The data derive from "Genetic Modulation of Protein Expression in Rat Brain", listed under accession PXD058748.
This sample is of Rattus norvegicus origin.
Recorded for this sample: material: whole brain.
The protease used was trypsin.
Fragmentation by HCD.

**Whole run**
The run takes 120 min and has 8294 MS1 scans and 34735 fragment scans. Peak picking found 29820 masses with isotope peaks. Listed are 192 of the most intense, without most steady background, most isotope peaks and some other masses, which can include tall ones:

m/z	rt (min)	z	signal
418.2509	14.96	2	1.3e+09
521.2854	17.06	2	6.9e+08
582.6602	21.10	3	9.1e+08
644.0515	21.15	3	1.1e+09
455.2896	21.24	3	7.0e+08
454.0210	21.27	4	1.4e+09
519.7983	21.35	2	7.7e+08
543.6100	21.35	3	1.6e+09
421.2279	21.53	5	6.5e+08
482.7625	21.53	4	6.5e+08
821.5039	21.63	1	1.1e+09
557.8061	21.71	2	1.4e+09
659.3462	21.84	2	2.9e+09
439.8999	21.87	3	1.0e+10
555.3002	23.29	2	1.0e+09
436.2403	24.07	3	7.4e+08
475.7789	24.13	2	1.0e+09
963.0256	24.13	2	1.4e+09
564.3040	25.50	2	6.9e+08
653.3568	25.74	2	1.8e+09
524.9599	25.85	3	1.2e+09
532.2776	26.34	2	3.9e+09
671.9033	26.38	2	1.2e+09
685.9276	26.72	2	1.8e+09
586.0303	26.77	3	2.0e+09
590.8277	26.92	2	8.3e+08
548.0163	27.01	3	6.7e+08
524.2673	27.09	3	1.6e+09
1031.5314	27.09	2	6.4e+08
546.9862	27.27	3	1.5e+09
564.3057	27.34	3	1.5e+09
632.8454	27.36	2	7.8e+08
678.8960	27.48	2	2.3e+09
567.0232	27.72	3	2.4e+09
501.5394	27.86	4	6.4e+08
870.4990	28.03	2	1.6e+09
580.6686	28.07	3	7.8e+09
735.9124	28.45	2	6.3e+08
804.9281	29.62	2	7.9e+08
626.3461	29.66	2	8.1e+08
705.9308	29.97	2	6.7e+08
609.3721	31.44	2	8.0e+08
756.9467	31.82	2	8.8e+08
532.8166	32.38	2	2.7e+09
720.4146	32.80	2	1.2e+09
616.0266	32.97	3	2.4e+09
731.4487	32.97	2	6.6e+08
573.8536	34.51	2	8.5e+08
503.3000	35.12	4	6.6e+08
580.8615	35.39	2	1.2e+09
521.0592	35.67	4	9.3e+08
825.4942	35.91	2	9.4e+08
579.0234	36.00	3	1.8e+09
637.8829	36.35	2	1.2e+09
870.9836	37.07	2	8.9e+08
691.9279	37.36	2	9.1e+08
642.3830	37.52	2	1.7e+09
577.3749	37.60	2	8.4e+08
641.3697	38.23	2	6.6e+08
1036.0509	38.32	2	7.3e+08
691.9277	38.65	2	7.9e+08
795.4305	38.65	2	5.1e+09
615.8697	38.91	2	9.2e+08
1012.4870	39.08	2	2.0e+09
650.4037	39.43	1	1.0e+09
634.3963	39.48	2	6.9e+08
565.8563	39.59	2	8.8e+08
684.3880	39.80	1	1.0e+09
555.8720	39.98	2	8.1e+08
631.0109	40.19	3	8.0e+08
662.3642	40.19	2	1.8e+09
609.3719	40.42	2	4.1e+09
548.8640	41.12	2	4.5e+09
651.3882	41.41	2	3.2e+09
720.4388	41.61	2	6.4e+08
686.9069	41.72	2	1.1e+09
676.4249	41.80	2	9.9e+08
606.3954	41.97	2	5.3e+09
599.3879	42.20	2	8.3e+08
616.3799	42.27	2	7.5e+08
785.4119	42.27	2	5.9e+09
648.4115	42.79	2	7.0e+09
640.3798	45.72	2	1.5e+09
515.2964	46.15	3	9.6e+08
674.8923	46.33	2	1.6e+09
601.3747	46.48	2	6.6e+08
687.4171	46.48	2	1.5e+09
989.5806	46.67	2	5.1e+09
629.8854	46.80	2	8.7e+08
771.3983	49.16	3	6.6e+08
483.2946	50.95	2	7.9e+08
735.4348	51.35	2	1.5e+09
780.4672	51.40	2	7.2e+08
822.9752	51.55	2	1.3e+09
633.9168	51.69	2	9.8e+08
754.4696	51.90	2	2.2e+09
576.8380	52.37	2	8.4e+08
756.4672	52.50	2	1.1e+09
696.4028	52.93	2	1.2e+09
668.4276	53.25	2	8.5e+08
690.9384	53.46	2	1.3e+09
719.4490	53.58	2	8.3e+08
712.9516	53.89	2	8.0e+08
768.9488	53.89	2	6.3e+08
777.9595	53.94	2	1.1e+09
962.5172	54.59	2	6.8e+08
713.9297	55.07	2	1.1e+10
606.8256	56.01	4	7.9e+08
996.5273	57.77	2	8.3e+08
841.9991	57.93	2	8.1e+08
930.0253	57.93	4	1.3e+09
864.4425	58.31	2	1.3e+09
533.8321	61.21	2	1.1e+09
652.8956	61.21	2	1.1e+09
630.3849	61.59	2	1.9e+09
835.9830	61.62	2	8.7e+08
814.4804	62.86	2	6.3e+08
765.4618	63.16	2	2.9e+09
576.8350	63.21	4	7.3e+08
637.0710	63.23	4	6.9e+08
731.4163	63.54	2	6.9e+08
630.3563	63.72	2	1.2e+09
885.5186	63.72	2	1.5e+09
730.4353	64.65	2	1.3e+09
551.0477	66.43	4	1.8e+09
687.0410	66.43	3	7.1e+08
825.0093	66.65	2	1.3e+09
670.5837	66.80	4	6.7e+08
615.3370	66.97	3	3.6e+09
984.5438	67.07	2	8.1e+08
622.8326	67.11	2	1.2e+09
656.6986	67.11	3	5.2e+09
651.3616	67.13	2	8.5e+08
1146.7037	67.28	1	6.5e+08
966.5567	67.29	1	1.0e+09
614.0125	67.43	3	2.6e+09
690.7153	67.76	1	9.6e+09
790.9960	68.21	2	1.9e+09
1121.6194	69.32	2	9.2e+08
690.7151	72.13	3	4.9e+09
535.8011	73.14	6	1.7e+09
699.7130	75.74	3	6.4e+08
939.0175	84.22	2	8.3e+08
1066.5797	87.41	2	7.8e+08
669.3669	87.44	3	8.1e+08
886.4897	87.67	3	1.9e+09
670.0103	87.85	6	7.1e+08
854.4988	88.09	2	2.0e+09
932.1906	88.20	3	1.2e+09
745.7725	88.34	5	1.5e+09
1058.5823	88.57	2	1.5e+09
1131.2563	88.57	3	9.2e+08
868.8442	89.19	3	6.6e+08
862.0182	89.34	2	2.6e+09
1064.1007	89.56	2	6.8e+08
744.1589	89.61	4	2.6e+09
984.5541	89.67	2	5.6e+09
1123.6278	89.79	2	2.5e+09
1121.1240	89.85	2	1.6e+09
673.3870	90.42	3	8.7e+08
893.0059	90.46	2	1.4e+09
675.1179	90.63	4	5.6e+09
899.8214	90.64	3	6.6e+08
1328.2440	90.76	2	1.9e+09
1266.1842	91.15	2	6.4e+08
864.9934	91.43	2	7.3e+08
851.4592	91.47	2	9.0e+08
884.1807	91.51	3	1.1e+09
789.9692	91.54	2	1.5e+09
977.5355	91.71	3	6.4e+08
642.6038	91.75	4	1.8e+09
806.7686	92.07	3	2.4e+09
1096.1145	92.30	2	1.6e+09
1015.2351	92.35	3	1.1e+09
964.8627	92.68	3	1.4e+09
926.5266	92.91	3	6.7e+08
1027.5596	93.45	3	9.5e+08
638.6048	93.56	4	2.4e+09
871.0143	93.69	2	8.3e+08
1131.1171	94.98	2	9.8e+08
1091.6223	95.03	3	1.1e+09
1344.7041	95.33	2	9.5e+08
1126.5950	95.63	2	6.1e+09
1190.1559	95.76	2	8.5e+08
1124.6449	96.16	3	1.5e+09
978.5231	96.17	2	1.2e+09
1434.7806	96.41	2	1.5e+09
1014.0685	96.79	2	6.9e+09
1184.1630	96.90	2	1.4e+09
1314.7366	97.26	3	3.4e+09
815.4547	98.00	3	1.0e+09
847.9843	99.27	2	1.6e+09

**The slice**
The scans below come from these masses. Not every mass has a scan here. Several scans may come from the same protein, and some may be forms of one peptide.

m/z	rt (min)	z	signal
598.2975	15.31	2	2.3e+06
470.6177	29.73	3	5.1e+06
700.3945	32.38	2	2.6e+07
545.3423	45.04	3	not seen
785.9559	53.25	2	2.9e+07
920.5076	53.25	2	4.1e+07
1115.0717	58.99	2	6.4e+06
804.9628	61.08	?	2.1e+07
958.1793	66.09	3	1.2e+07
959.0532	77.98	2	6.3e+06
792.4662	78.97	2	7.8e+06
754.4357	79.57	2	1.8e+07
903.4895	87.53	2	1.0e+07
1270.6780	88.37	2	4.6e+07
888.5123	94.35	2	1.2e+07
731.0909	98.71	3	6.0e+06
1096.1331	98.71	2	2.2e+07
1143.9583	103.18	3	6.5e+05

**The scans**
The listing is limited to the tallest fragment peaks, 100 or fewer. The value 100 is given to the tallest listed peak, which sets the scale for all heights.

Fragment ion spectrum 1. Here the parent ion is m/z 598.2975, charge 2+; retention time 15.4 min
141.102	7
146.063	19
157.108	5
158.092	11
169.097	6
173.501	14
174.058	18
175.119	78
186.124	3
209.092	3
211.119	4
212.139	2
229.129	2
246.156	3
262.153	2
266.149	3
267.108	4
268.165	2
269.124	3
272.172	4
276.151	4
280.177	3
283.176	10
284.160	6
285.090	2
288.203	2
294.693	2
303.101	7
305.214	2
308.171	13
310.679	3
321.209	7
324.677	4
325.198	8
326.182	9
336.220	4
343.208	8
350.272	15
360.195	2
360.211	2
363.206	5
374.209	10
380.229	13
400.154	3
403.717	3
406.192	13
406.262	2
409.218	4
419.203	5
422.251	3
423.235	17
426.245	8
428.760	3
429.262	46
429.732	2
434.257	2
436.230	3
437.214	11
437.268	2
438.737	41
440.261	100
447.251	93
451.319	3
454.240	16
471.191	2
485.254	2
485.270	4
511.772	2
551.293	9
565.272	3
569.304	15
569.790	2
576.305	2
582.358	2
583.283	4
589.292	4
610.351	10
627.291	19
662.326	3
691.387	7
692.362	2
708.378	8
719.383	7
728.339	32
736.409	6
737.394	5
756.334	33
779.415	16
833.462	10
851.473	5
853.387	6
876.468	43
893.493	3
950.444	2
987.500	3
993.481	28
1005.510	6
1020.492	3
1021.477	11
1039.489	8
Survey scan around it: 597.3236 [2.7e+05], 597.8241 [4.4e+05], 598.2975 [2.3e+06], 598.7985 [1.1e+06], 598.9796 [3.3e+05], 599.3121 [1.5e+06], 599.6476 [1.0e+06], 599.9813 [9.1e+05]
Plausible peptides:
1) (+42.01)-MEPAREPPAR	0.99
From: C-type lectin domain family 2 member L (Clec2l, Q0ZCA7)
Explained peaks: 141.10 (PA-CO internal); 146.06 (a1); 157.11 (y1-H2O); 158.09 (y1-NH3); 169.10 (PA internal); 174.06 (b1); 175.12 (y1); 229.13 (y2-NH3); 246.16 (y2); 266.15 (PPA internal); 276.15 (y5-H2O++); 285.09 (b2-H2O); 303.10 (b2); 325.20 (y3-H2O); 326.18 (y3-NH3); 343.21 (y3); 363.21 (y6++); 400.15 (b3); 422.25 (y4-H2O); 423.24 (y4-NH3); 438.74 (y8-NH3++); 440.26 (y4); 447.25 (y8++); 454.24 (EPAR internal); 471.19 (b4); 511.77 (y9++); 551.29 (y5-H2O); 569.30 (y5); 589.29 (parent-H2O++); 627.29 (b5); 708.38 (y6-NH3); 728.34 (a6); 756.33 (b6); 779.42 (y7-NH3); 853.39 (b7); 876.47 (y8-NH3); 893.49 (y8); 950.44 (b8); 993.48 (a9); 1005.51 (y9-NH3); 1021.48 (b9)

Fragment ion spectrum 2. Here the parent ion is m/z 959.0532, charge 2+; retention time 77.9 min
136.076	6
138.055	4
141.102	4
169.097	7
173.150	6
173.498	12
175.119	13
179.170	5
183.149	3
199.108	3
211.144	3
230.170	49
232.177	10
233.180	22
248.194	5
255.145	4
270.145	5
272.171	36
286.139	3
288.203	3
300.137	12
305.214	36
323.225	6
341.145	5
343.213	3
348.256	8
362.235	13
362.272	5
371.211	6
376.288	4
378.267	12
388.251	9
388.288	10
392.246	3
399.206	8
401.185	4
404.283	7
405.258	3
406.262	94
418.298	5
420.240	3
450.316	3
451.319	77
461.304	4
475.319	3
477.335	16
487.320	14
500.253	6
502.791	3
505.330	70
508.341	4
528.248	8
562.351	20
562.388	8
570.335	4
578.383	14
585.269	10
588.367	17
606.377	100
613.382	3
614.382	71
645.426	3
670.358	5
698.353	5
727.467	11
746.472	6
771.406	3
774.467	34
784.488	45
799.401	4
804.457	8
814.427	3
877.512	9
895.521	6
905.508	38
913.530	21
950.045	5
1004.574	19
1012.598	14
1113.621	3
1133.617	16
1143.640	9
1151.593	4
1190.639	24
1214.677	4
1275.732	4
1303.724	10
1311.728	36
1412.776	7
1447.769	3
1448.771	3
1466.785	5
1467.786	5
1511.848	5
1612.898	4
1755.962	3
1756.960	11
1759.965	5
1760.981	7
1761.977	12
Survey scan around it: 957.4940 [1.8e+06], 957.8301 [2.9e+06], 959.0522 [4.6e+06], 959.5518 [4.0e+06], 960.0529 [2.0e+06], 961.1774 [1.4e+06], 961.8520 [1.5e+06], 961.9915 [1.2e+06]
Plausible peptides:
1) (+304.21)-TVTPAMVEGIYK(+304.21)	0.99
From: Calmodulin regulated spectrin-associated protein family, member 3 (Camsap3, A0A8I6AHT4)
Explained peaks: 136.08 (Imm-Y); 141.10 (PA-CO internal); 169.10 (PA internal); 199.11 (TP internal); 270.15 (TPA internal); 286.14 (VEG internal); 300.14 (PAM internal); 305.21 (intact tag); 378.27 (a1); 399.21 (PAMV internal); 401.19 (TPAM internal); 406.26 (b1); 451.32 (y1); 477.34 (a2); 487.32 (b2-H2O); 505.33 (b2); 528.25 (PAMVE internal); 578.38 (a3); 585.27 (PAMVEG internal); 588.37 (b3-H2O); 606.38 (b3); 614.38 (y2); 727.47 (y3); 746.47 (a5); 774.47 (b5); 784.49 (y4); 877.51 (a6); 895.52 (y5-H2O); 905.51 (b6); 913.53 (y5); 950.05 (parent-H2O++); 1004.57 (b7); 1012.60 (y6); 1133.62 (b8); 1143.64 (y7); 1190.64 (b9); 1214.68 (y8); 1275.73 (a10); 1303.72 (b10); 1311.73 (y9); 1412.78 (y10); 1448.77 (b11-H2O); 1466.79 (b11); 1467.79 (b11 M+1); 1511.85 (y11)

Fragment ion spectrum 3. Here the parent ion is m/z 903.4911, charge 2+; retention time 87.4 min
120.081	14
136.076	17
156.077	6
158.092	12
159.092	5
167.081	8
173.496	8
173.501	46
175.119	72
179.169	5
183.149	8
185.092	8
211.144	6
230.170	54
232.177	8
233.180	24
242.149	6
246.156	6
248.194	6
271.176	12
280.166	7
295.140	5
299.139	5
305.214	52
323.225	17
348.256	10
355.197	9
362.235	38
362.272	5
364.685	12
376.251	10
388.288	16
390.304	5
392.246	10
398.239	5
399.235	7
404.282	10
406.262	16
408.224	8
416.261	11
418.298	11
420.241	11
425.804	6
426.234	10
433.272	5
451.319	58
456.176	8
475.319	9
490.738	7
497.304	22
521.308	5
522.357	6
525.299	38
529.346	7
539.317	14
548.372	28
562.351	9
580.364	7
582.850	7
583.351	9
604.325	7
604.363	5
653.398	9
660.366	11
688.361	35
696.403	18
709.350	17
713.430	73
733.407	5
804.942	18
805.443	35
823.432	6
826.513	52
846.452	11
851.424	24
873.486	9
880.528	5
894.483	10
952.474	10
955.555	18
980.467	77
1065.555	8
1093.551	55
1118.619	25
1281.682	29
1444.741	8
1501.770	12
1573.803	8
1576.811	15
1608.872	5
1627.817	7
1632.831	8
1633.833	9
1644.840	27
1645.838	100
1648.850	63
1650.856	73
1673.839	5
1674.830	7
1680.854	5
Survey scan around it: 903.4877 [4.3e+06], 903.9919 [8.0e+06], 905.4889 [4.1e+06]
Plausible peptides:
1) (+304.21)-GYYYEIPSIGAIR	0.99
From: Voltage-dependent calcium channel subunit alpha-2/delta-1 (Cacna2d1, P54290)
Explained peaks: 136.08 (Imm-Y); 158.09 (y1-NH3); 175.12 (y1); 242.15 (IGA internal); 271.18 (y2-NH3); 305.21 (intact tag); 355.20 (PSIG internal); 362.24 (b1); 399.24 (y4-NH3); 416.26 (y4); 426.23 (PSIGA internal); 456.18 (YYE internal); 497.30 (a2); 525.30 (b2); 529.35 (y5); 539.32 (PSIGAI internal); 660.37 (a3); 688.36 (b3); 696.40 (y7-NH3); 713.43 (y7); 823.43 (a4); 826.51 (y8); 851.42 (b4); 894.48 (parent-H2O++); 952.47 (a5); 955.56 (y9); 980.47 (b5); 1065.56 (a6); 1093.55 (b6); 1118.62 (y10); 1281.68 (y11); 1444.74 (y12)

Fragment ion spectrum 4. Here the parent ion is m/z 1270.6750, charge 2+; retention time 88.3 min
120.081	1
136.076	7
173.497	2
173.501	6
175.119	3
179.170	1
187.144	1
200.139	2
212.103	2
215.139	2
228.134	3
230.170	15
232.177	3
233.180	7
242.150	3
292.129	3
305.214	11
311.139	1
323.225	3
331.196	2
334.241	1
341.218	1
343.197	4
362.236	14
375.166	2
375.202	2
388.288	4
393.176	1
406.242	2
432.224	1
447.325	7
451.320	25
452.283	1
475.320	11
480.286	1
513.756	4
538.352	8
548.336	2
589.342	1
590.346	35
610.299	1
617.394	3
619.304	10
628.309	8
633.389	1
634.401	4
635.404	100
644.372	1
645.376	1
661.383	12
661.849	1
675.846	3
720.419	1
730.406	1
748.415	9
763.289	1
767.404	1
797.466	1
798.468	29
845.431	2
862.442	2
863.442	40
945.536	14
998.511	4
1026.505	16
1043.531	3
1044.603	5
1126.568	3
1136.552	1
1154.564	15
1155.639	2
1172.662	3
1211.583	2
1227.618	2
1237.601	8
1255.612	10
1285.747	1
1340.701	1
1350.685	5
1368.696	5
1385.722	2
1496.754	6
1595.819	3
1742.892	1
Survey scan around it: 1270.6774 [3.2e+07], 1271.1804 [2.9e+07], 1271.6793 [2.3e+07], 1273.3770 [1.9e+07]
Plausible peptides:
1) (+304.21)-GIDASDYQTIQVFYPSK(+304.21)	0.99
From: Prolyl endopeptidase (Prep, O70196)
Explained peaks: 120.08 (Imm-F); 136.08 (Imm-Y); 187.14 (TI-CO internal); 200.14 (QV-CO internal); 215.14 (TI internal); 228.13 (QV internal); 242.15 (IQ internal); 292.13 (YQ internal); 305.21 (intact tag); 311.14 (FY internal); 334.24 (a1); 341.22 (IQV internal); 343.20 (QTI internal); 362.24 (b1); 375.17 (YQT-H2O internal); 375.20 (QVF internal); 393.18 (YQT internal); 447.33 (a2); 451.32 (y1); 475.32 (b2); 538.35 (y2); 590.35 (b3); 617.39 (y3-H2O); 633.39 (a4); 635.40 (y3); 661.38 (b4); 720.42 (a5); 730.41 (b5-H2O); 748.42 (b5); 798.47 (y4); 845.43 (b6-H2O); 863.44 (b6); 945.54 (y5); 998.51 (a7); 1026.51 (b7); 1044.60 (y6); 1126.57 (a8); 1136.55 (b8-H2O); 1154.56 (b8); 1155.64 (y7-NH3); 1172.66 (y7); 1227.62 (a9); 1237.60 (b9-H2O); 1255.61 (b9); 1285.75 (y8); 1340.70 (a10); 1350.69 (b10-H2O); 1368.70 (b10); 1496.75 (b11); 1595.82 (b12); 1742.89 (b13)

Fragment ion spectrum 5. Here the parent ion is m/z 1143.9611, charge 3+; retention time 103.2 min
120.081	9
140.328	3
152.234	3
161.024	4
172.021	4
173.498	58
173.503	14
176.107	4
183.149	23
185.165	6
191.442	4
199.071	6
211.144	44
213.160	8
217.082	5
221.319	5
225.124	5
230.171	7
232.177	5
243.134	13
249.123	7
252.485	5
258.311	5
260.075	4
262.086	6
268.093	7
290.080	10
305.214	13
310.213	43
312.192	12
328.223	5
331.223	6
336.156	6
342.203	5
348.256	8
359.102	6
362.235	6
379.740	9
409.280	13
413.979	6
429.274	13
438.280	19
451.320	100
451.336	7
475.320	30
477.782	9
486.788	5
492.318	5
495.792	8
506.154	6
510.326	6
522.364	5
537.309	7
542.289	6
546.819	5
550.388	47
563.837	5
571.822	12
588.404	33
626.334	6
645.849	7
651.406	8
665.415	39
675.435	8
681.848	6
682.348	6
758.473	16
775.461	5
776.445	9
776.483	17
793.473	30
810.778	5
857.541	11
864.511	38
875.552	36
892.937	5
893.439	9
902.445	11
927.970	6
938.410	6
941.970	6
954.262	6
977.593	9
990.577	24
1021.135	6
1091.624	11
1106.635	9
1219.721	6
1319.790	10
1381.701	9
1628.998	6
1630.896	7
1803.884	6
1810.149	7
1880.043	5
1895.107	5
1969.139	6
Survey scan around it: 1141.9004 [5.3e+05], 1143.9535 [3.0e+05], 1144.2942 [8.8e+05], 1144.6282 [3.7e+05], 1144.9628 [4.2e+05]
Plausible peptides:
1) (+304.21)-GILSTVDTC(+57.02)ESSFTPLVVIELAQDVK(+304.21)	0.99
From: Anoctamin (Ano10, A0ABK0LE79)
Explained peaks: 120.08 (Imm-F); 183.15 (PL-CO internal); 185.17 (LV-CO internal); 199.07 (DT-H2O internal); 211.14 (PL internal); 213.16 (LV internal); 217.08 (DT internal); 225.12 (IE-H2O internal); 243.13 (IE internal); 249.12 (FT internal); 262.09 (TC(+57.02) internal); 290.08 (C(+57.02)E internal); 305.21 (intact tag); 310.21 (PLV internal); 312.19 (TPL internal); 336.16 (SFT internal); 342.20 (VIE internal); 362.24 (b1); 409.28 (PLVV internal); 451.32 (y1); 475.32 (b2); 506.15 (DTC(+57.02)E internal); 522.36 (PLVVI internal); 550.39 (y2); 588.40 (b3); 651.41 (PLVVIE internal); 665.42 (y3); 675.44 (b4); 758.47 (b5-H2O); 775.46 (y4-H2O); 776.45 (y4-NH3); 776.48 (b5); 793.47 (y4); 857.54 (b6-H2O); 864.51 (y5); 875.55 (b6); 977.59 (y6); 990.58 (b7); 1091.62 (b8); 1106.64 (y7); 1219.72 (y8)

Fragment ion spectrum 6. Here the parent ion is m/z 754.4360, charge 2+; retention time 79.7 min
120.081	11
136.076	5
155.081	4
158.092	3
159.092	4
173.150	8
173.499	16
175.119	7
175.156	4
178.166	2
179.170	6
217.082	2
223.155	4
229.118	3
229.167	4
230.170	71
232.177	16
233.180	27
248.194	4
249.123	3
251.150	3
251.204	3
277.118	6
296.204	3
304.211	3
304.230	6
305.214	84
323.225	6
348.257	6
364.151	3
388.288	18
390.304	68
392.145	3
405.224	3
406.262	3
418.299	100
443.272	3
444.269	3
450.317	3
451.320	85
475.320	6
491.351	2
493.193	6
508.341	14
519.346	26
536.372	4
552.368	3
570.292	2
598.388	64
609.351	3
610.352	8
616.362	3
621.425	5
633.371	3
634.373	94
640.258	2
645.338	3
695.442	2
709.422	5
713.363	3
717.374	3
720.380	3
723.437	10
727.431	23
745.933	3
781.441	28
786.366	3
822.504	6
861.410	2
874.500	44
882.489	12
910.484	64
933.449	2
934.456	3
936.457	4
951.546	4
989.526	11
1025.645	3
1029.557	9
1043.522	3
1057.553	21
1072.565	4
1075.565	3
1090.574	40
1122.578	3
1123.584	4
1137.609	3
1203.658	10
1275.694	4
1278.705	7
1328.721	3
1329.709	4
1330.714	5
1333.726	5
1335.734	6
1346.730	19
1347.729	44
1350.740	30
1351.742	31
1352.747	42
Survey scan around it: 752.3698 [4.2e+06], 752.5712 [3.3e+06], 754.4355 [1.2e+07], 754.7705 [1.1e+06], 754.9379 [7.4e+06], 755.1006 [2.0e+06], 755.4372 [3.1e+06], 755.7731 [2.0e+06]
Plausible peptides:
1) (+304.21)-ITDFEFK(+304.21)	0.99
From: MOB kinase activator 2 (Mob2, A0ABK0LBN8)
Explained peaks: 120.08 (Imm-F); 217.08 (TD internal); 249.12 (FE-CO internal); 277.12 (FE internal); 305.21 (intact tag); 364.15 (TDF internal); 390.30 (a1); 392.15 (DFE internal); 418.30 (b1); 451.32 (y1); 491.35 (a2); 493.19 (TDFE internal); 519.35 (b2); 598.39 (y2); 616.36 (b3-H2O); 634.37 (b3); 709.42 (y3-H2O); 727.43 (y3); 781.44 (b4); 874.50 (y4); 882.49 (a5); 910.48 (b5); 989.53 (y5); 1029.56 (a6); 1057.55 (b6); 1072.57 (y6-H2O); 1090.57 (y6)

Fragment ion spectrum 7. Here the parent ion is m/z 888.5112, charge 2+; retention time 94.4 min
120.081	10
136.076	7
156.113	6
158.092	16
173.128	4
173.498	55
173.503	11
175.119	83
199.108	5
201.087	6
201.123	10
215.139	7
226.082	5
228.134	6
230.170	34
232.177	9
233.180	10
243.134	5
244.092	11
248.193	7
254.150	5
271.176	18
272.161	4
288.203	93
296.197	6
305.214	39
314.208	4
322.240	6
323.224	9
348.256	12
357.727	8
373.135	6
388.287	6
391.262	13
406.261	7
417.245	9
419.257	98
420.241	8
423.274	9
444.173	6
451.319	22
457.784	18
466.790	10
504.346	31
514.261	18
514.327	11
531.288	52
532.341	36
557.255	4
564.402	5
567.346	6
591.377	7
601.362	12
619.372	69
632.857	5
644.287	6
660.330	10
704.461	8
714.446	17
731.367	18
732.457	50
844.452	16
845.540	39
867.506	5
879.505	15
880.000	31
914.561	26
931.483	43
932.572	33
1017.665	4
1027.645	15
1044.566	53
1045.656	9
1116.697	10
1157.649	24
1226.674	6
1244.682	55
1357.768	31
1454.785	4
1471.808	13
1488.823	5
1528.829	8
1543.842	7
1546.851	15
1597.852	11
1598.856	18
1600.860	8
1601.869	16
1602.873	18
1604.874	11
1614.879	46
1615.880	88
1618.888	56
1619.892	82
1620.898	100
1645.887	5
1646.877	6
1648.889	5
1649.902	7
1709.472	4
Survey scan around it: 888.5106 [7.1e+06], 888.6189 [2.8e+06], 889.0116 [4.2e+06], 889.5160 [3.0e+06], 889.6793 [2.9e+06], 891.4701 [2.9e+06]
Plausible peptides:
1) (+304.21)-NLSILSLAENEIR	0.99
From: Centrosomal protein of 97 kDa (Cep97, D4AC95)
Explained peaks: 158.09 (y1-NH3); 173.13 (LS-CO internal); 175.12 (y1); 201.09 (AE internal); 201.12 (LS internal); 215.14 (EI-CO internal); 226.08 (EN-H2O internal); 243.13 (EI internal); 244.09 (EN internal); 254.15 (SLA-H2O internal); 271.18 (y2-NH3); 272.16 (SLA internal); 288.20 (y2); 296.20 (LSI-H2O internal); 305.21 (intact tag); 314.21 (LSI internal); 373.14 (ENE internal); 391.26 (a1); 417.25 (y3); 419.26 (b1); 444.17 (AENE internal); 504.35 (a2); 514.26 (y4-NH3); 514.33 (b2-H2O); 531.29 (y4); 532.34 (b2); 591.38 (a3); 601.36 (b3-H2O); 619.37 (b3); 660.33 (y5); 704.46 (a4); 714.45 (b4-H2O); 731.37 (y6); 732.46 (b4); 844.45 (y7); 845.54 (b5); 879.51 (parent-H2O++); 880.00 (parent-NH3++); 914.56 (b6-H2O); 931.48 (y8); 932.57 (b6); 1017.67 (a7); 1027.65 (b7-H2O); 1044.57 (y9); 1045.66 (b7); 1116.70 (b8); 1157.65 (y10); 1226.67 (y11-H2O); 1244.68 (y11); 1357.77 (y12); 1488.82 (b11)

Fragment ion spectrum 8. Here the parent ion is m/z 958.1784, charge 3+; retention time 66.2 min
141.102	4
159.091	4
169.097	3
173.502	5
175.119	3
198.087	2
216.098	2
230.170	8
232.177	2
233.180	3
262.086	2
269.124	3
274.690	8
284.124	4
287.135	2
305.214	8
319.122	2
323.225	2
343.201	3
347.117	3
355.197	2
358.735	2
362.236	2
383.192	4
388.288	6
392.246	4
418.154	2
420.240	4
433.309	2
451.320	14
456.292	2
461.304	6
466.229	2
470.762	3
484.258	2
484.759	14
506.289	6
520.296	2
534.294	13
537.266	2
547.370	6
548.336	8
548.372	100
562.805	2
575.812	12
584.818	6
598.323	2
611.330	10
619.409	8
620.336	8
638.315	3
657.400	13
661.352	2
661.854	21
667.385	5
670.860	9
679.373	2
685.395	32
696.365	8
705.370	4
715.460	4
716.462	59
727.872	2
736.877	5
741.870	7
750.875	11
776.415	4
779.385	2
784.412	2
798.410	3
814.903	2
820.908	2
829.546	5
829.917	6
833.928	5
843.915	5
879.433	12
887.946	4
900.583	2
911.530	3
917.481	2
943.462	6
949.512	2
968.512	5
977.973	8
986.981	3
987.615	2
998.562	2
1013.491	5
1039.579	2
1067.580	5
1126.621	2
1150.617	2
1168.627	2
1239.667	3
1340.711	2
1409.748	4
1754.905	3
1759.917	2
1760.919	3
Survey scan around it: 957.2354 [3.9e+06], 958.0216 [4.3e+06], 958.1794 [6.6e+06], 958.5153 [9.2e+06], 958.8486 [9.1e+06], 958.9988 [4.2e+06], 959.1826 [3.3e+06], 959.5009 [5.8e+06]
Plausible peptides:
1) (+304.21)-GVSHPGEVTATC(+57.02)WAQSALPAPK(+304.21)	0.99
From: Transmembrane protein 132A (Tmem132a, Q80WF4)
Explained peaks: 141.10 (PA-CO internal); 159.09 (Imm-W); 169.10 (PA internal); 198.09 (QS-H2O internal); 216.10 (QS internal); 262.09 (TC(+57.02) internal); 269.12 (AQS-H2O internal); 274.69 (y2++); 284.12 (PGE internal); 287.14 (AQS internal); 305.21 (intact tag); 319.12 (C(+57.02)W-CO internal); 343.20 (b4++); 347.12 (C(+57.02)W internal); 358.74 (y4++); 362.24 (b1); 383.19 (PGEV internal); 418.15 (C(+57.02)WA internal); 420.24 (b6++); 433.31 (a2); 451.32 (y1); 461.30 (b2); 484.76 (b7++); 534.29 (b8++); 548.34 (b3); 548.37 (y2); 575.81 (b9-H2O++); 584.82 (b9++); 611.33 (b10-H2O++); 619.41 (y3); 620.34 (b10++); 657.40 (a4); 661.85 (b11-H2O++); 667.39 (b4-H2O); 670.86 (b11++); 685.40 (b4); 716.46 (y4); 741.87 (b12-H2O++); 750.88 (b12++); 829.55 (y5); 843.92 (b13++); 879.43 (b14++); 900.58 (y6); 943.46 (b15++); 968.51 (b7); 977.97 (b16-H2O++); 986.98 (b16++); 987.62 (y7); 1013.49 (b17-H2O++); 1039.58 (a8); 1067.58 (b8); 1150.62 (b9-H2O); 1168.63 (b9); 1239.67 (b10); 1340.71 (b11)

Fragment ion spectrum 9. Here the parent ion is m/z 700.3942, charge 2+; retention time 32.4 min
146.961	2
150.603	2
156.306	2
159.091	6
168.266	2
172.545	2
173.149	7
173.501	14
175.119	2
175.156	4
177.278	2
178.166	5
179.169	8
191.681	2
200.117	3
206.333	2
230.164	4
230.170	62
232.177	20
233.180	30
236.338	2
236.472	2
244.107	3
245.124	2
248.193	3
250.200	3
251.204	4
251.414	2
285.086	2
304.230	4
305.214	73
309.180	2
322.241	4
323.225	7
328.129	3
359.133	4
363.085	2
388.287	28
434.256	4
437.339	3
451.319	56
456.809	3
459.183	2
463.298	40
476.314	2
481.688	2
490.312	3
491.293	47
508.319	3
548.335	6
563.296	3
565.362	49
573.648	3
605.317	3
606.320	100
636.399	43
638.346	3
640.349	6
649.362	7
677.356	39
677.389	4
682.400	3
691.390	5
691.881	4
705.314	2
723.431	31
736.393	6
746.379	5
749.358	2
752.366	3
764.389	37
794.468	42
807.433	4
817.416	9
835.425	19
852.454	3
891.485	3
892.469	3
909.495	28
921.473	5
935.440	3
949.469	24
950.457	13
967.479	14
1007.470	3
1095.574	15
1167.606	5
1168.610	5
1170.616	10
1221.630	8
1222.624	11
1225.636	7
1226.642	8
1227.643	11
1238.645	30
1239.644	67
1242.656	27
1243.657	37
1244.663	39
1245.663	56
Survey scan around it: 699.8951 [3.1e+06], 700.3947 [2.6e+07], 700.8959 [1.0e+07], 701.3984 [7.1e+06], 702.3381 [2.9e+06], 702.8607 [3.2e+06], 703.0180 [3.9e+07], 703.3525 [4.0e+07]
Plausible peptides:
1) (+304.21)-WDASANK(+304.21)	0.99
From: Bifunctional glutamate/proline--tRNA ligase (Eprs1, A0A8I6GJ92)
Explained peaks: 159.09 (Imm-W); 305.21 (intact tag); 451.32 (y1); 463.30 (a1); 491.29 (b1); 548.34 (y2-NH3); 565.36 (y2); 606.32 (b2); 636.40 (y3); 649.36 (a3); 677.36 (b3); 691.39 (parent-H2O++); 691.88 (parent-NH3++); 723.43 (y4); 736.39 (a4); 746.38 (b4-H2O); 764.39 (b4); 794.47 (y5); 807.43 (a5); 817.42 (b5-H2O); 835.43 (b5); 891.49 (y6-H2O); 892.47 (y6-NH3); 909.50 (y6); 921.47 (a6); 949.47 (b6)

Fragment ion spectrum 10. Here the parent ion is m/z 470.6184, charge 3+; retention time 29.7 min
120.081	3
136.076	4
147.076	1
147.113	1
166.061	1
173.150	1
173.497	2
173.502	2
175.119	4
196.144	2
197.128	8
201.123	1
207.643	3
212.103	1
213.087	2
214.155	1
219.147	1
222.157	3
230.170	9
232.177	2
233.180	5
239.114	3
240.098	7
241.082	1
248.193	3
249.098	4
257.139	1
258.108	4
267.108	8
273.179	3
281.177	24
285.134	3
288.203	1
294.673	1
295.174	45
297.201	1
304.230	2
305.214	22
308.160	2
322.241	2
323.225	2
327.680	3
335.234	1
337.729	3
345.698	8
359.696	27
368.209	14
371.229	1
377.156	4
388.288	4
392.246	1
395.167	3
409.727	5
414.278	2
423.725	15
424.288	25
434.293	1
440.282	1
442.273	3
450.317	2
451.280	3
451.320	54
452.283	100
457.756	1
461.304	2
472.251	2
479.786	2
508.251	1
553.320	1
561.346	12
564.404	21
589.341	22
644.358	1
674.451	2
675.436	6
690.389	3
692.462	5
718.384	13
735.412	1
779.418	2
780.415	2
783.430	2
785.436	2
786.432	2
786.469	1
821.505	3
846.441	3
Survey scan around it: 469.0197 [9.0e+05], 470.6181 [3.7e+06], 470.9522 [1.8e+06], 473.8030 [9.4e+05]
Plausible peptides:
1) (+304.21)-FHGAELK(+304.21)	0.75
2) none of these	0.25
From: Cyclic nucleotide-gated channel alpha-3 (Cnga3, Q9ER33), if the peptide is right
Explained peaks: 120.08 (Imm-F); 240.10 (GAE-H2O internal); 258.11 (GAE internal); 295.17 (b2++); 305.21 (intact tag); 395.17 (HGAE internal); 423.73 (b5++); 424.29 (a1); 434.29 (y1-NH3); 451.32 (y1); 452.28 (b1); 479.79 (y6++); 561.35 (a2); 564.40 (y2); 589.34 (b2); 675.44 (y3-H2O); 821.51 (y5); 846.44 (b5)

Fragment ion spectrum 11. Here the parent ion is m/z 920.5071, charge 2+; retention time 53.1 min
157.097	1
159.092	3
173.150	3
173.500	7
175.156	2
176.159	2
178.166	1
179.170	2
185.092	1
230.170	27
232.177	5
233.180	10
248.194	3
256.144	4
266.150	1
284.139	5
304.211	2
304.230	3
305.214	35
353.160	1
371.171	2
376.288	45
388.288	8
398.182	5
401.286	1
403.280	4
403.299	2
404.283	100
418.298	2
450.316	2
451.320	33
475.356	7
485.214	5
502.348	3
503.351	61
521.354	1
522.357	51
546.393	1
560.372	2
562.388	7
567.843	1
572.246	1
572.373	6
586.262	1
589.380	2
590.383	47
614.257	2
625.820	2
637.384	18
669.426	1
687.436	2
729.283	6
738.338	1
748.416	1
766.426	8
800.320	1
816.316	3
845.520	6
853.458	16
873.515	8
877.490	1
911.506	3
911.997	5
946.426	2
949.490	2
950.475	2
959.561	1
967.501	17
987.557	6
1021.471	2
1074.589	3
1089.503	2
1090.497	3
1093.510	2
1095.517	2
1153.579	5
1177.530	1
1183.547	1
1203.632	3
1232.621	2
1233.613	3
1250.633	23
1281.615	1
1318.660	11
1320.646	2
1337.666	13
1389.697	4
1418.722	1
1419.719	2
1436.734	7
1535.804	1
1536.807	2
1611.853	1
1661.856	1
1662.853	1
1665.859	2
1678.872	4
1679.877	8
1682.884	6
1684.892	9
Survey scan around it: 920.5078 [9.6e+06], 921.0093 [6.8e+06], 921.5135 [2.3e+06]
Plausible peptides:
1) (+304.21)-VVSPWNSEDAK(+304.21)	0.99
From: Pyruvate dehydrogenase E1 component subunit beta, mitochondrial (Pdhb, P49432)
Explained peaks: 157.10 (SP-CO internal); 159.09 (Imm-W); 185.09 (SP internal); 256.14 (PW-CO internal); 284.14 (PW internal); 305.21 (intact tag); 353.16 (SPW-H2O internal); 371.17 (SPW internal); 376.29 (a1); 398.18 (PWN internal); 404.28 (b1); 451.32 (y1); 475.36 (a2); 485.21 (SPWN internal); 503.35 (b2); 522.36 (y2); 562.39 (a3); 572.37 (b3-H2O); 590.38 (b3); 614.26 (PWNSE internal); 625.82 (y8++); 637.38 (y3); 669.43 (b4-H2O); 687.44 (b4); 729.28 (PWNSED internal); 748.42 (y4-H2O); 766.43 (y4); 845.52 (a5); 853.46 (y5); 873.52 (b5); 911.51 (parent-H2O++); 912.00 (parent-NH3++); 949.49 (y6-H2O); 950.48 (y6-NH3); 959.56 (a6); 967.50 (y6); 987.56 (b6); 1074.59 (b7); 1153.58 (y7); 1203.63 (b8); 1232.62 (y8-H2O); 1233.61 (y8-NH3); 1250.63 (y8); 1318.66 (b9); 1320.65 (y9-NH3); 1337.67 (y9); 1389.70 (b10); 1418.72 (y10-H2O); 1419.72 (y10-NH3); 1436.73 (y10)

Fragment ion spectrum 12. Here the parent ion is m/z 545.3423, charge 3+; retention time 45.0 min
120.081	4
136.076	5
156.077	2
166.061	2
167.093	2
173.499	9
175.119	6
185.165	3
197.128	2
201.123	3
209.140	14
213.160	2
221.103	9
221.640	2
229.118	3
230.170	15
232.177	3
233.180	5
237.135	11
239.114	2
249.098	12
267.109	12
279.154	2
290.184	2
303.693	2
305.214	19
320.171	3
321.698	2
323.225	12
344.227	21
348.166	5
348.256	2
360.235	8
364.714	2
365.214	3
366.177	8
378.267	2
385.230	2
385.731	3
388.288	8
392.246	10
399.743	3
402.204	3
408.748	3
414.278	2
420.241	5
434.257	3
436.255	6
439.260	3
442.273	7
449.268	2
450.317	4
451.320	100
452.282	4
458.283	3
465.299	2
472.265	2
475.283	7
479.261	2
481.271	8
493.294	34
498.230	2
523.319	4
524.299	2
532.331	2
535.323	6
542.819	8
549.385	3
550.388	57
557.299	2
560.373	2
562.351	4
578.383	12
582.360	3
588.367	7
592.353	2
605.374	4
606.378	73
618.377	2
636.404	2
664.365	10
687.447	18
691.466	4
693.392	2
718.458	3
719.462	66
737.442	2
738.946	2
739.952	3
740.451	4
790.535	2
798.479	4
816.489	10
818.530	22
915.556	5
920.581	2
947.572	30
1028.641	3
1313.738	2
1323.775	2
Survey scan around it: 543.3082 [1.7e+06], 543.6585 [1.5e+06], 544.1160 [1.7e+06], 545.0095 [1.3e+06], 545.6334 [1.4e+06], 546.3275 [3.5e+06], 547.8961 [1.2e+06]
Plausible peptides:
1) (+304.21)-STILVEHVK(+304.21)	0.99
From: Zinc finger protein 483 (Zfp483, A6KDV6)
Explained peaks: 185.17 (LV-CO internal); 201.12 (VE-CO internal); 209.14 (HV-CO internal); 213.16 (LV internal); 229.12 (VE internal); 237.14 (HV internal); 239.11 (EH-CO internal); 249.10 (EH-H2O internal); 267.11 (EH internal); 305.21 (intact tag); 344.23 (y3++); 348.17 (VEH-H2O internal); 366.18 (VEH internal); 392.25 (b1); 399.74 (y4-H2O++); 408.75 (y4++); 451.32 (y1); 458.28 (y5++); 465.30 (a2); 475.28 (b2-H2O); 479.26 (LVEH internal); 493.29 (b2); 542.82 (b7++); 550.39 (y2); 578.38 (a3); 588.37 (b3-H2O); 592.35 (b8++); 606.38 (b3); 687.45 (y3); 691.47 (a4); 719.46 (b4); 790.54 (a5); 798.48 (y4-H2O); 816.49 (y4); 818.53 (b5); 915.56 (y5); 947.57 (b6); 1028.64 (y6)

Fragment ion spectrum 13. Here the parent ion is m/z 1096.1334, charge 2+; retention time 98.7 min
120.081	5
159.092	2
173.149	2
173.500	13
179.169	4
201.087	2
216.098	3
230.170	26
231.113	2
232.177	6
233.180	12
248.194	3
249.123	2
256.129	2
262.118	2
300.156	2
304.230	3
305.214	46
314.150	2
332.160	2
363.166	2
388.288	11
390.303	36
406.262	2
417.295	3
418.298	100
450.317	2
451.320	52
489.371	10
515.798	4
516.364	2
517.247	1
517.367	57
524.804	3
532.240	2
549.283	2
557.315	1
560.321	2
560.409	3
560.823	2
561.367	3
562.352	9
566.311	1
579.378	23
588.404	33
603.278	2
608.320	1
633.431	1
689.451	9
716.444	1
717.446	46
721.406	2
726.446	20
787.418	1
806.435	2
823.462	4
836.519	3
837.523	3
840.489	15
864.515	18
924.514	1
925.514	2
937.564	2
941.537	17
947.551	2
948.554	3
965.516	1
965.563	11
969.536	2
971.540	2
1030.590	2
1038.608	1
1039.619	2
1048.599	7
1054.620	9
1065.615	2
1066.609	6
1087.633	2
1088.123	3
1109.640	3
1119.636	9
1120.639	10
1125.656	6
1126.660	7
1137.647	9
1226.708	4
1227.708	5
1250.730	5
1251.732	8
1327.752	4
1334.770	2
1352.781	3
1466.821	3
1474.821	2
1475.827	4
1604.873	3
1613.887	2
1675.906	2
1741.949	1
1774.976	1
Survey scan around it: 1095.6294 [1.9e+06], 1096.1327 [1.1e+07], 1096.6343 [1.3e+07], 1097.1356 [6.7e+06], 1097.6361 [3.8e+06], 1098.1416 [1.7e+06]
Plausible peptides:
1) (+304.21)-LVAEFTTALTNFQK(+304.21)	0.99
From: Syntaxin-7 (Stx7, O70257)
Explained peaks: 120.08 (Imm-F); 201.09 (AE internal); 216.10 (TN internal); 231.11 (FT-H2O internal); 249.12 (FT internal); 262.12 (NF internal); 300.16 (VAE internal); 305.21 (intact tag); 363.17 (TNF internal); 390.30 (a1); 418.30 (b1); 451.32 (y1); 489.37 (a2); 517.37 (b2); 560.41 (a3); 561.37 (y2-H2O); 562.35 (y2-NH3); 579.38 (y2); 588.40 (b3); 689.45 (a4); 717.45 (b4); 726.45 (y3); 823.46 (y4-NH3); 836.52 (a5); 840.49 (y4); 864.52 (b5); 924.51 (y5-NH3); 925.51 (y5-NH3 M+1); 937.56 (a6); 941.54 (y5); 947.55 (b6-H2O); 948.55 (b6-H2O M+1); 965.56 (b6); 1038.61 (a7); 1039.62 (a7 M+1); 1048.60 (b7-H2O); 1054.62 (y6); 1066.61 (b7); 1119.64 (b8-H2O); 1120.64 (b8-H2O M+1); 1125.66 (y7); 1126.66 (y7 M+1); 1137.65 (b8); 1226.71 (y8); 1227.71 (y8 M+1); 1250.73 (b9); 1251.73 (b9 M+1); 1327.75 (y9); 1474.82 (y10)

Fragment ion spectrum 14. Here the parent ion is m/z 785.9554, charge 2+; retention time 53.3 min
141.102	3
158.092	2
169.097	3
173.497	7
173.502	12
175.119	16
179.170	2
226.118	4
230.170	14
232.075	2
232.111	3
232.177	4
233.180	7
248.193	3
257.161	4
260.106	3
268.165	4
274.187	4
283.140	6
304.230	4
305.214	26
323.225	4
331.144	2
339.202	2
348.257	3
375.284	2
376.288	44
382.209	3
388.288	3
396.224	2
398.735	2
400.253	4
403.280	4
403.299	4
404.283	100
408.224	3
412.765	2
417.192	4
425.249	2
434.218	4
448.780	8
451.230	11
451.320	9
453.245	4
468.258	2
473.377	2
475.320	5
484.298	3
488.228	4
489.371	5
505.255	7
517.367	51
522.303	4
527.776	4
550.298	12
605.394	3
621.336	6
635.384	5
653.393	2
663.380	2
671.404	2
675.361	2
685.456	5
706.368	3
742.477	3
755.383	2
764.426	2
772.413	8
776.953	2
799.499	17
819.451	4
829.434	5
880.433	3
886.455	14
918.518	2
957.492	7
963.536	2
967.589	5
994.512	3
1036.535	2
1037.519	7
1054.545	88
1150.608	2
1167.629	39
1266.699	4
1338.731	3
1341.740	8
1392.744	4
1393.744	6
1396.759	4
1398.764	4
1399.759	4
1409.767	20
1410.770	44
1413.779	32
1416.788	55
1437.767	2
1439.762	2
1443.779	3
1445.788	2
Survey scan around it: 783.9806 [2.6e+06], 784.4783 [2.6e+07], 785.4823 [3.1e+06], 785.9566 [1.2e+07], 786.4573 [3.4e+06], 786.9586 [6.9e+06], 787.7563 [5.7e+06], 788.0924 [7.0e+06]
Plausible peptides:
1) (+304.21)-VLPAGGPAVAC(+57.02)VR	0.99
From: Inhibitor of carbonic anhydrase (Inhca, A0ABK0LXQ3)
Explained peaks: 141.10 (PA-CO internal); 158.09 (y1-NH3); 169.10 (PA internal); 175.12 (y1); 226.12 (PAG internal); 232.08 (AC(+57.02) internal); 232.11 (C(+57.02)V-CO internal); 257.16 (y2-NH3); 260.11 (C(+57.02)V internal); 268.17 (PAV internal); 274.19 (y2); 283.14 (PAGG internal); 305.21 (intact tag); 331.14 (VAC(+57.02) internal); 339.20 (LPAG internal); 376.29 (a1); 404.28 (b1); 417.19 (y3-NH3); 434.22 (y3); 451.23 (PAGGPA internal); 488.23 (y4-NH3); 489.37 (a2); 505.26 (y4); 517.37 (b2); 527.78 (y11++); 675.36 (y6); 685.46 (b4); 742.48 (b5); 755.38 (y7-NH3); 772.41 (y7); 776.95 (parent-H2O++); 799.50 (b6); 829.43 (y8); 886.46 (y9); 957.49 (y10); 967.59 (b8); 1037.52 (y11-NH3); 1054.55 (y11); 1150.61 (y12-NH3); 1167.63 (y12)

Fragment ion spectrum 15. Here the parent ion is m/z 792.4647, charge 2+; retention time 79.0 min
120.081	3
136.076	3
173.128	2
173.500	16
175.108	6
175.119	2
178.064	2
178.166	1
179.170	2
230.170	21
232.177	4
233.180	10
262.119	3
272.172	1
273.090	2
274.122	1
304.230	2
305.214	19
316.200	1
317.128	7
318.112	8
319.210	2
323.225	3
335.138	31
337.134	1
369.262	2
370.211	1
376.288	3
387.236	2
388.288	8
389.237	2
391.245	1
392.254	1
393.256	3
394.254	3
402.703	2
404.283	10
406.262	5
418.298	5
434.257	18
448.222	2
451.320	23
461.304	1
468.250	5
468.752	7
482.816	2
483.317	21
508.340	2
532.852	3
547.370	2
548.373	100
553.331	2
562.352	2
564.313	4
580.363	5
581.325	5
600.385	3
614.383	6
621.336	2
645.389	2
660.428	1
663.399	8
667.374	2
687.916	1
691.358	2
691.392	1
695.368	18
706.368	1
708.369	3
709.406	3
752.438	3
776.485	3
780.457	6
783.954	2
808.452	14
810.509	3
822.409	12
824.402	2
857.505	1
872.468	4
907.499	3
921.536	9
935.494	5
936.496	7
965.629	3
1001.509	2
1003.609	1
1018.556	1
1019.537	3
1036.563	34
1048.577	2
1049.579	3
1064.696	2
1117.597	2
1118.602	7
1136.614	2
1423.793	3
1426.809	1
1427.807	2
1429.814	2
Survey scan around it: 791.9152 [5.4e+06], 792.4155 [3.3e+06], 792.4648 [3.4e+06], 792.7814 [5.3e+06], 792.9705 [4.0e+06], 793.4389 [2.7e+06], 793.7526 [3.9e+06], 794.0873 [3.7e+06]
Plausible peptides:
1) (+304.21)-EFNLLDPK(+304.21)	0.99
From: MOB kinase activator 2 (Mob2, A0ABK0LBN8)
Explained peaks: 120.08 (Imm-F); 262.12 (FN internal); 305.21 (intact tag); 406.26 (a1); 434.26 (b1); 451.32 (y1); 548.37 (y2); 553.33 (a2); 581.33 (b2); 645.39 (y3-H2O); 663.40 (y3); 667.37 (a3); 695.37 (b3); 776.49 (y4); 780.46 (a4); 783.95 (parent-NH3++); 808.45 (b4); 921.54 (b5); 1003.61 (y6); 1018.56 (b6-H2O); 1019.54 (b6-NH3); 1036.56 (b6)
Likely interfering peptide: (+304.21)-K(+304.21)LDVYFEYEEK(+304.21) [z=3] - 580.36 (y2); 709.41 (y3); 872.47 (y4); 965.63 (b3); 1001.51 (y5); 1064.70 (b4)

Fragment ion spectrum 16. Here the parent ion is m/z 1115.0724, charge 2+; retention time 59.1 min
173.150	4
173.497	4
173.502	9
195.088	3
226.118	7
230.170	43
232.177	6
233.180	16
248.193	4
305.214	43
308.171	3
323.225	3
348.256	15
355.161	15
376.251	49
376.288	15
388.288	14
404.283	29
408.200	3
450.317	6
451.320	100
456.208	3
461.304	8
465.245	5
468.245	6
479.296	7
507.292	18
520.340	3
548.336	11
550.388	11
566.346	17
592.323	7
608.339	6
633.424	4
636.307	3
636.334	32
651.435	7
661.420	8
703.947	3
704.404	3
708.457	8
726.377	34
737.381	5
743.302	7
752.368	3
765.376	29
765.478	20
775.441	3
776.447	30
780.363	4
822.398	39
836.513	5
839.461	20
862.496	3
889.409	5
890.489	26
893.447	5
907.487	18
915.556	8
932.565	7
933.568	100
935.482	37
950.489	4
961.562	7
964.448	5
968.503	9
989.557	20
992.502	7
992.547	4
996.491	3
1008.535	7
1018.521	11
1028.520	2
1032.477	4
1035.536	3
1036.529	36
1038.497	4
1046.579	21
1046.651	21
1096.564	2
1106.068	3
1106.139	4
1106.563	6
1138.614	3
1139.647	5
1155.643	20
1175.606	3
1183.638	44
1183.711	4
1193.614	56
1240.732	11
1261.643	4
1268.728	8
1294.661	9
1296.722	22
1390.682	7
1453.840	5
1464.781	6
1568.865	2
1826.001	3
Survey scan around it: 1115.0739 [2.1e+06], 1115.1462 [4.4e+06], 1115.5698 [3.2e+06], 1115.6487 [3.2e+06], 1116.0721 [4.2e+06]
Plausible peptides:
1) (+304.21)-AMEEGLTPQEIC(+57.02)DK(+304.21)	0.99
From: Methionine--tRNA ligase, cytoplasmic (Mars1, D3Z941)
Explained peaks: 226.12 (PQ internal); 305.21 (intact tag); 348.26 (a1); 355.16 (PQE internal); 376.25 (b1); 451.32 (y1); 456.21 (TPQE internal); 468.25 (PQEI internal); 479.30 (a2); 507.29 (b2); 548.34 (y2-H2O); 566.35 (y2); 608.34 (a3); 636.33 (b3); 726.38 (y3); 737.38 (a4); 743.30 (PQEIC(+57.02)D internal); 765.38 (b4); 822.40 (b5); 839.46 (y4); 907.49 (a6); 935.48 (b6); 950.49 (y5-H2O); 968.50 (y5); 1008.54 (a7); 1018.52 (b7-H2O); 1036.53 (b7); 1096.56 (y6); 1106.07 (parent-H2O++); 1106.56 (parent-NH3++); 1175.61 (y7-H2O); 1193.61 (y7); 1261.64 (b9); 1294.66 (y8); 1390.68 (b10); 1464.78 (y10)
Likely interfering peptide: (+304.21)-VGSLDNVGHLPAGGTVK(+304.21) [z=2] - 461.30 (b2); 550.39 (y2); 651.44 (y3); 661.42 (b4); 708.46 (y4); 765.48 (y5); 776.45 (b5); 836.51 (y6); 890.49 (b6); 933.57 (y7); 989.56 (b7); 1046.58 (b8); 1046.65 (y8); 1183.64 (b9); 1183.71 (y9); 1240.73 (y10); 1296.72 (b10); 1453.84 (y12); 1568.87 (y13); 1826.00 (y16)

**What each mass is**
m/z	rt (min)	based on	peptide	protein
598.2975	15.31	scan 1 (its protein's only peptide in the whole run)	(+42.01)-MEPAREPPAR	Clec2l (rests on one peptide)
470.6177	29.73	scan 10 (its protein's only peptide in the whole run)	(+304.21)-FHGAELK(+304.21) (uncertain)	Cnga3, if the peptide is right (rests on one peptide)
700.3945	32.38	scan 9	(+304.21)-WDASANK(+304.21)	Eprs1
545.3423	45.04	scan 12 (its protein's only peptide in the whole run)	(+304.21)-STILVEHVK(+304.21)	Zfp483 (rests on one peptide)
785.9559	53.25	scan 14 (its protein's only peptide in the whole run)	(+304.21)-VLPAGGPAVAC(+57.02)VR	Inhca (rests on one peptide)
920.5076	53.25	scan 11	(+304.21)-VVSPWNSEDAK(+304.21)	Pdhb
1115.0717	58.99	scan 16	(+304.21)-AMEEGLTPQEIC(+57.02)DK(+304.21)	Mars1
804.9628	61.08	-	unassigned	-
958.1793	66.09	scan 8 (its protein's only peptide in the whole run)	(+304.21)-GVSHPGEVTATC(+57.02)WAQSALPAPK(+304.21)	Tmem132a (rests on one peptide)
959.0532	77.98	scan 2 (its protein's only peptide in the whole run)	(+304.21)-TVTPAMVEGIYK(+304.21)	Camsap3 (rests on one peptide)
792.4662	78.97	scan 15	(+304.21)-EFNLLDPK(+304.21)	Mob2
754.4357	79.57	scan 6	(+304.21)-ITDFEFK(+304.21)	Mob2
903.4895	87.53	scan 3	(+304.21)-GYYYEIPSIGAIR	Cacna2d1
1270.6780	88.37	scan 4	(+304.21)-GIDASDYQTIQVFYPSK(+304.21)	Prep
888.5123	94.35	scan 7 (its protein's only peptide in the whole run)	(+304.21)-NLSILSLAENEIR	Cep97 (rests on one peptide)
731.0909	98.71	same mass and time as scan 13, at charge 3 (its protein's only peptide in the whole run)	(+304.21)-LVAEFTTALTNFQK(+304.21)	Stx7 (rests on one peptide)
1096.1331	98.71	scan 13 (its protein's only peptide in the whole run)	(+304.21)-LVAEFTTALTNFQK(+304.21)	Stx7 (rests on one peptide)
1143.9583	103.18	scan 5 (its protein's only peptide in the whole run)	(+304.21)-GILSTVDTC(+57.02)ESSFTPLVVIELAQDVK(+304.21)	Ano10 (rests on one peptide)

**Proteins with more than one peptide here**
- Scans 6 and 15: 2 peptides of MOB kinase activator 2 (Mob2, A0ABK0LBN8). These scans cover residues 82-88 and 235-242 of its 282 residues.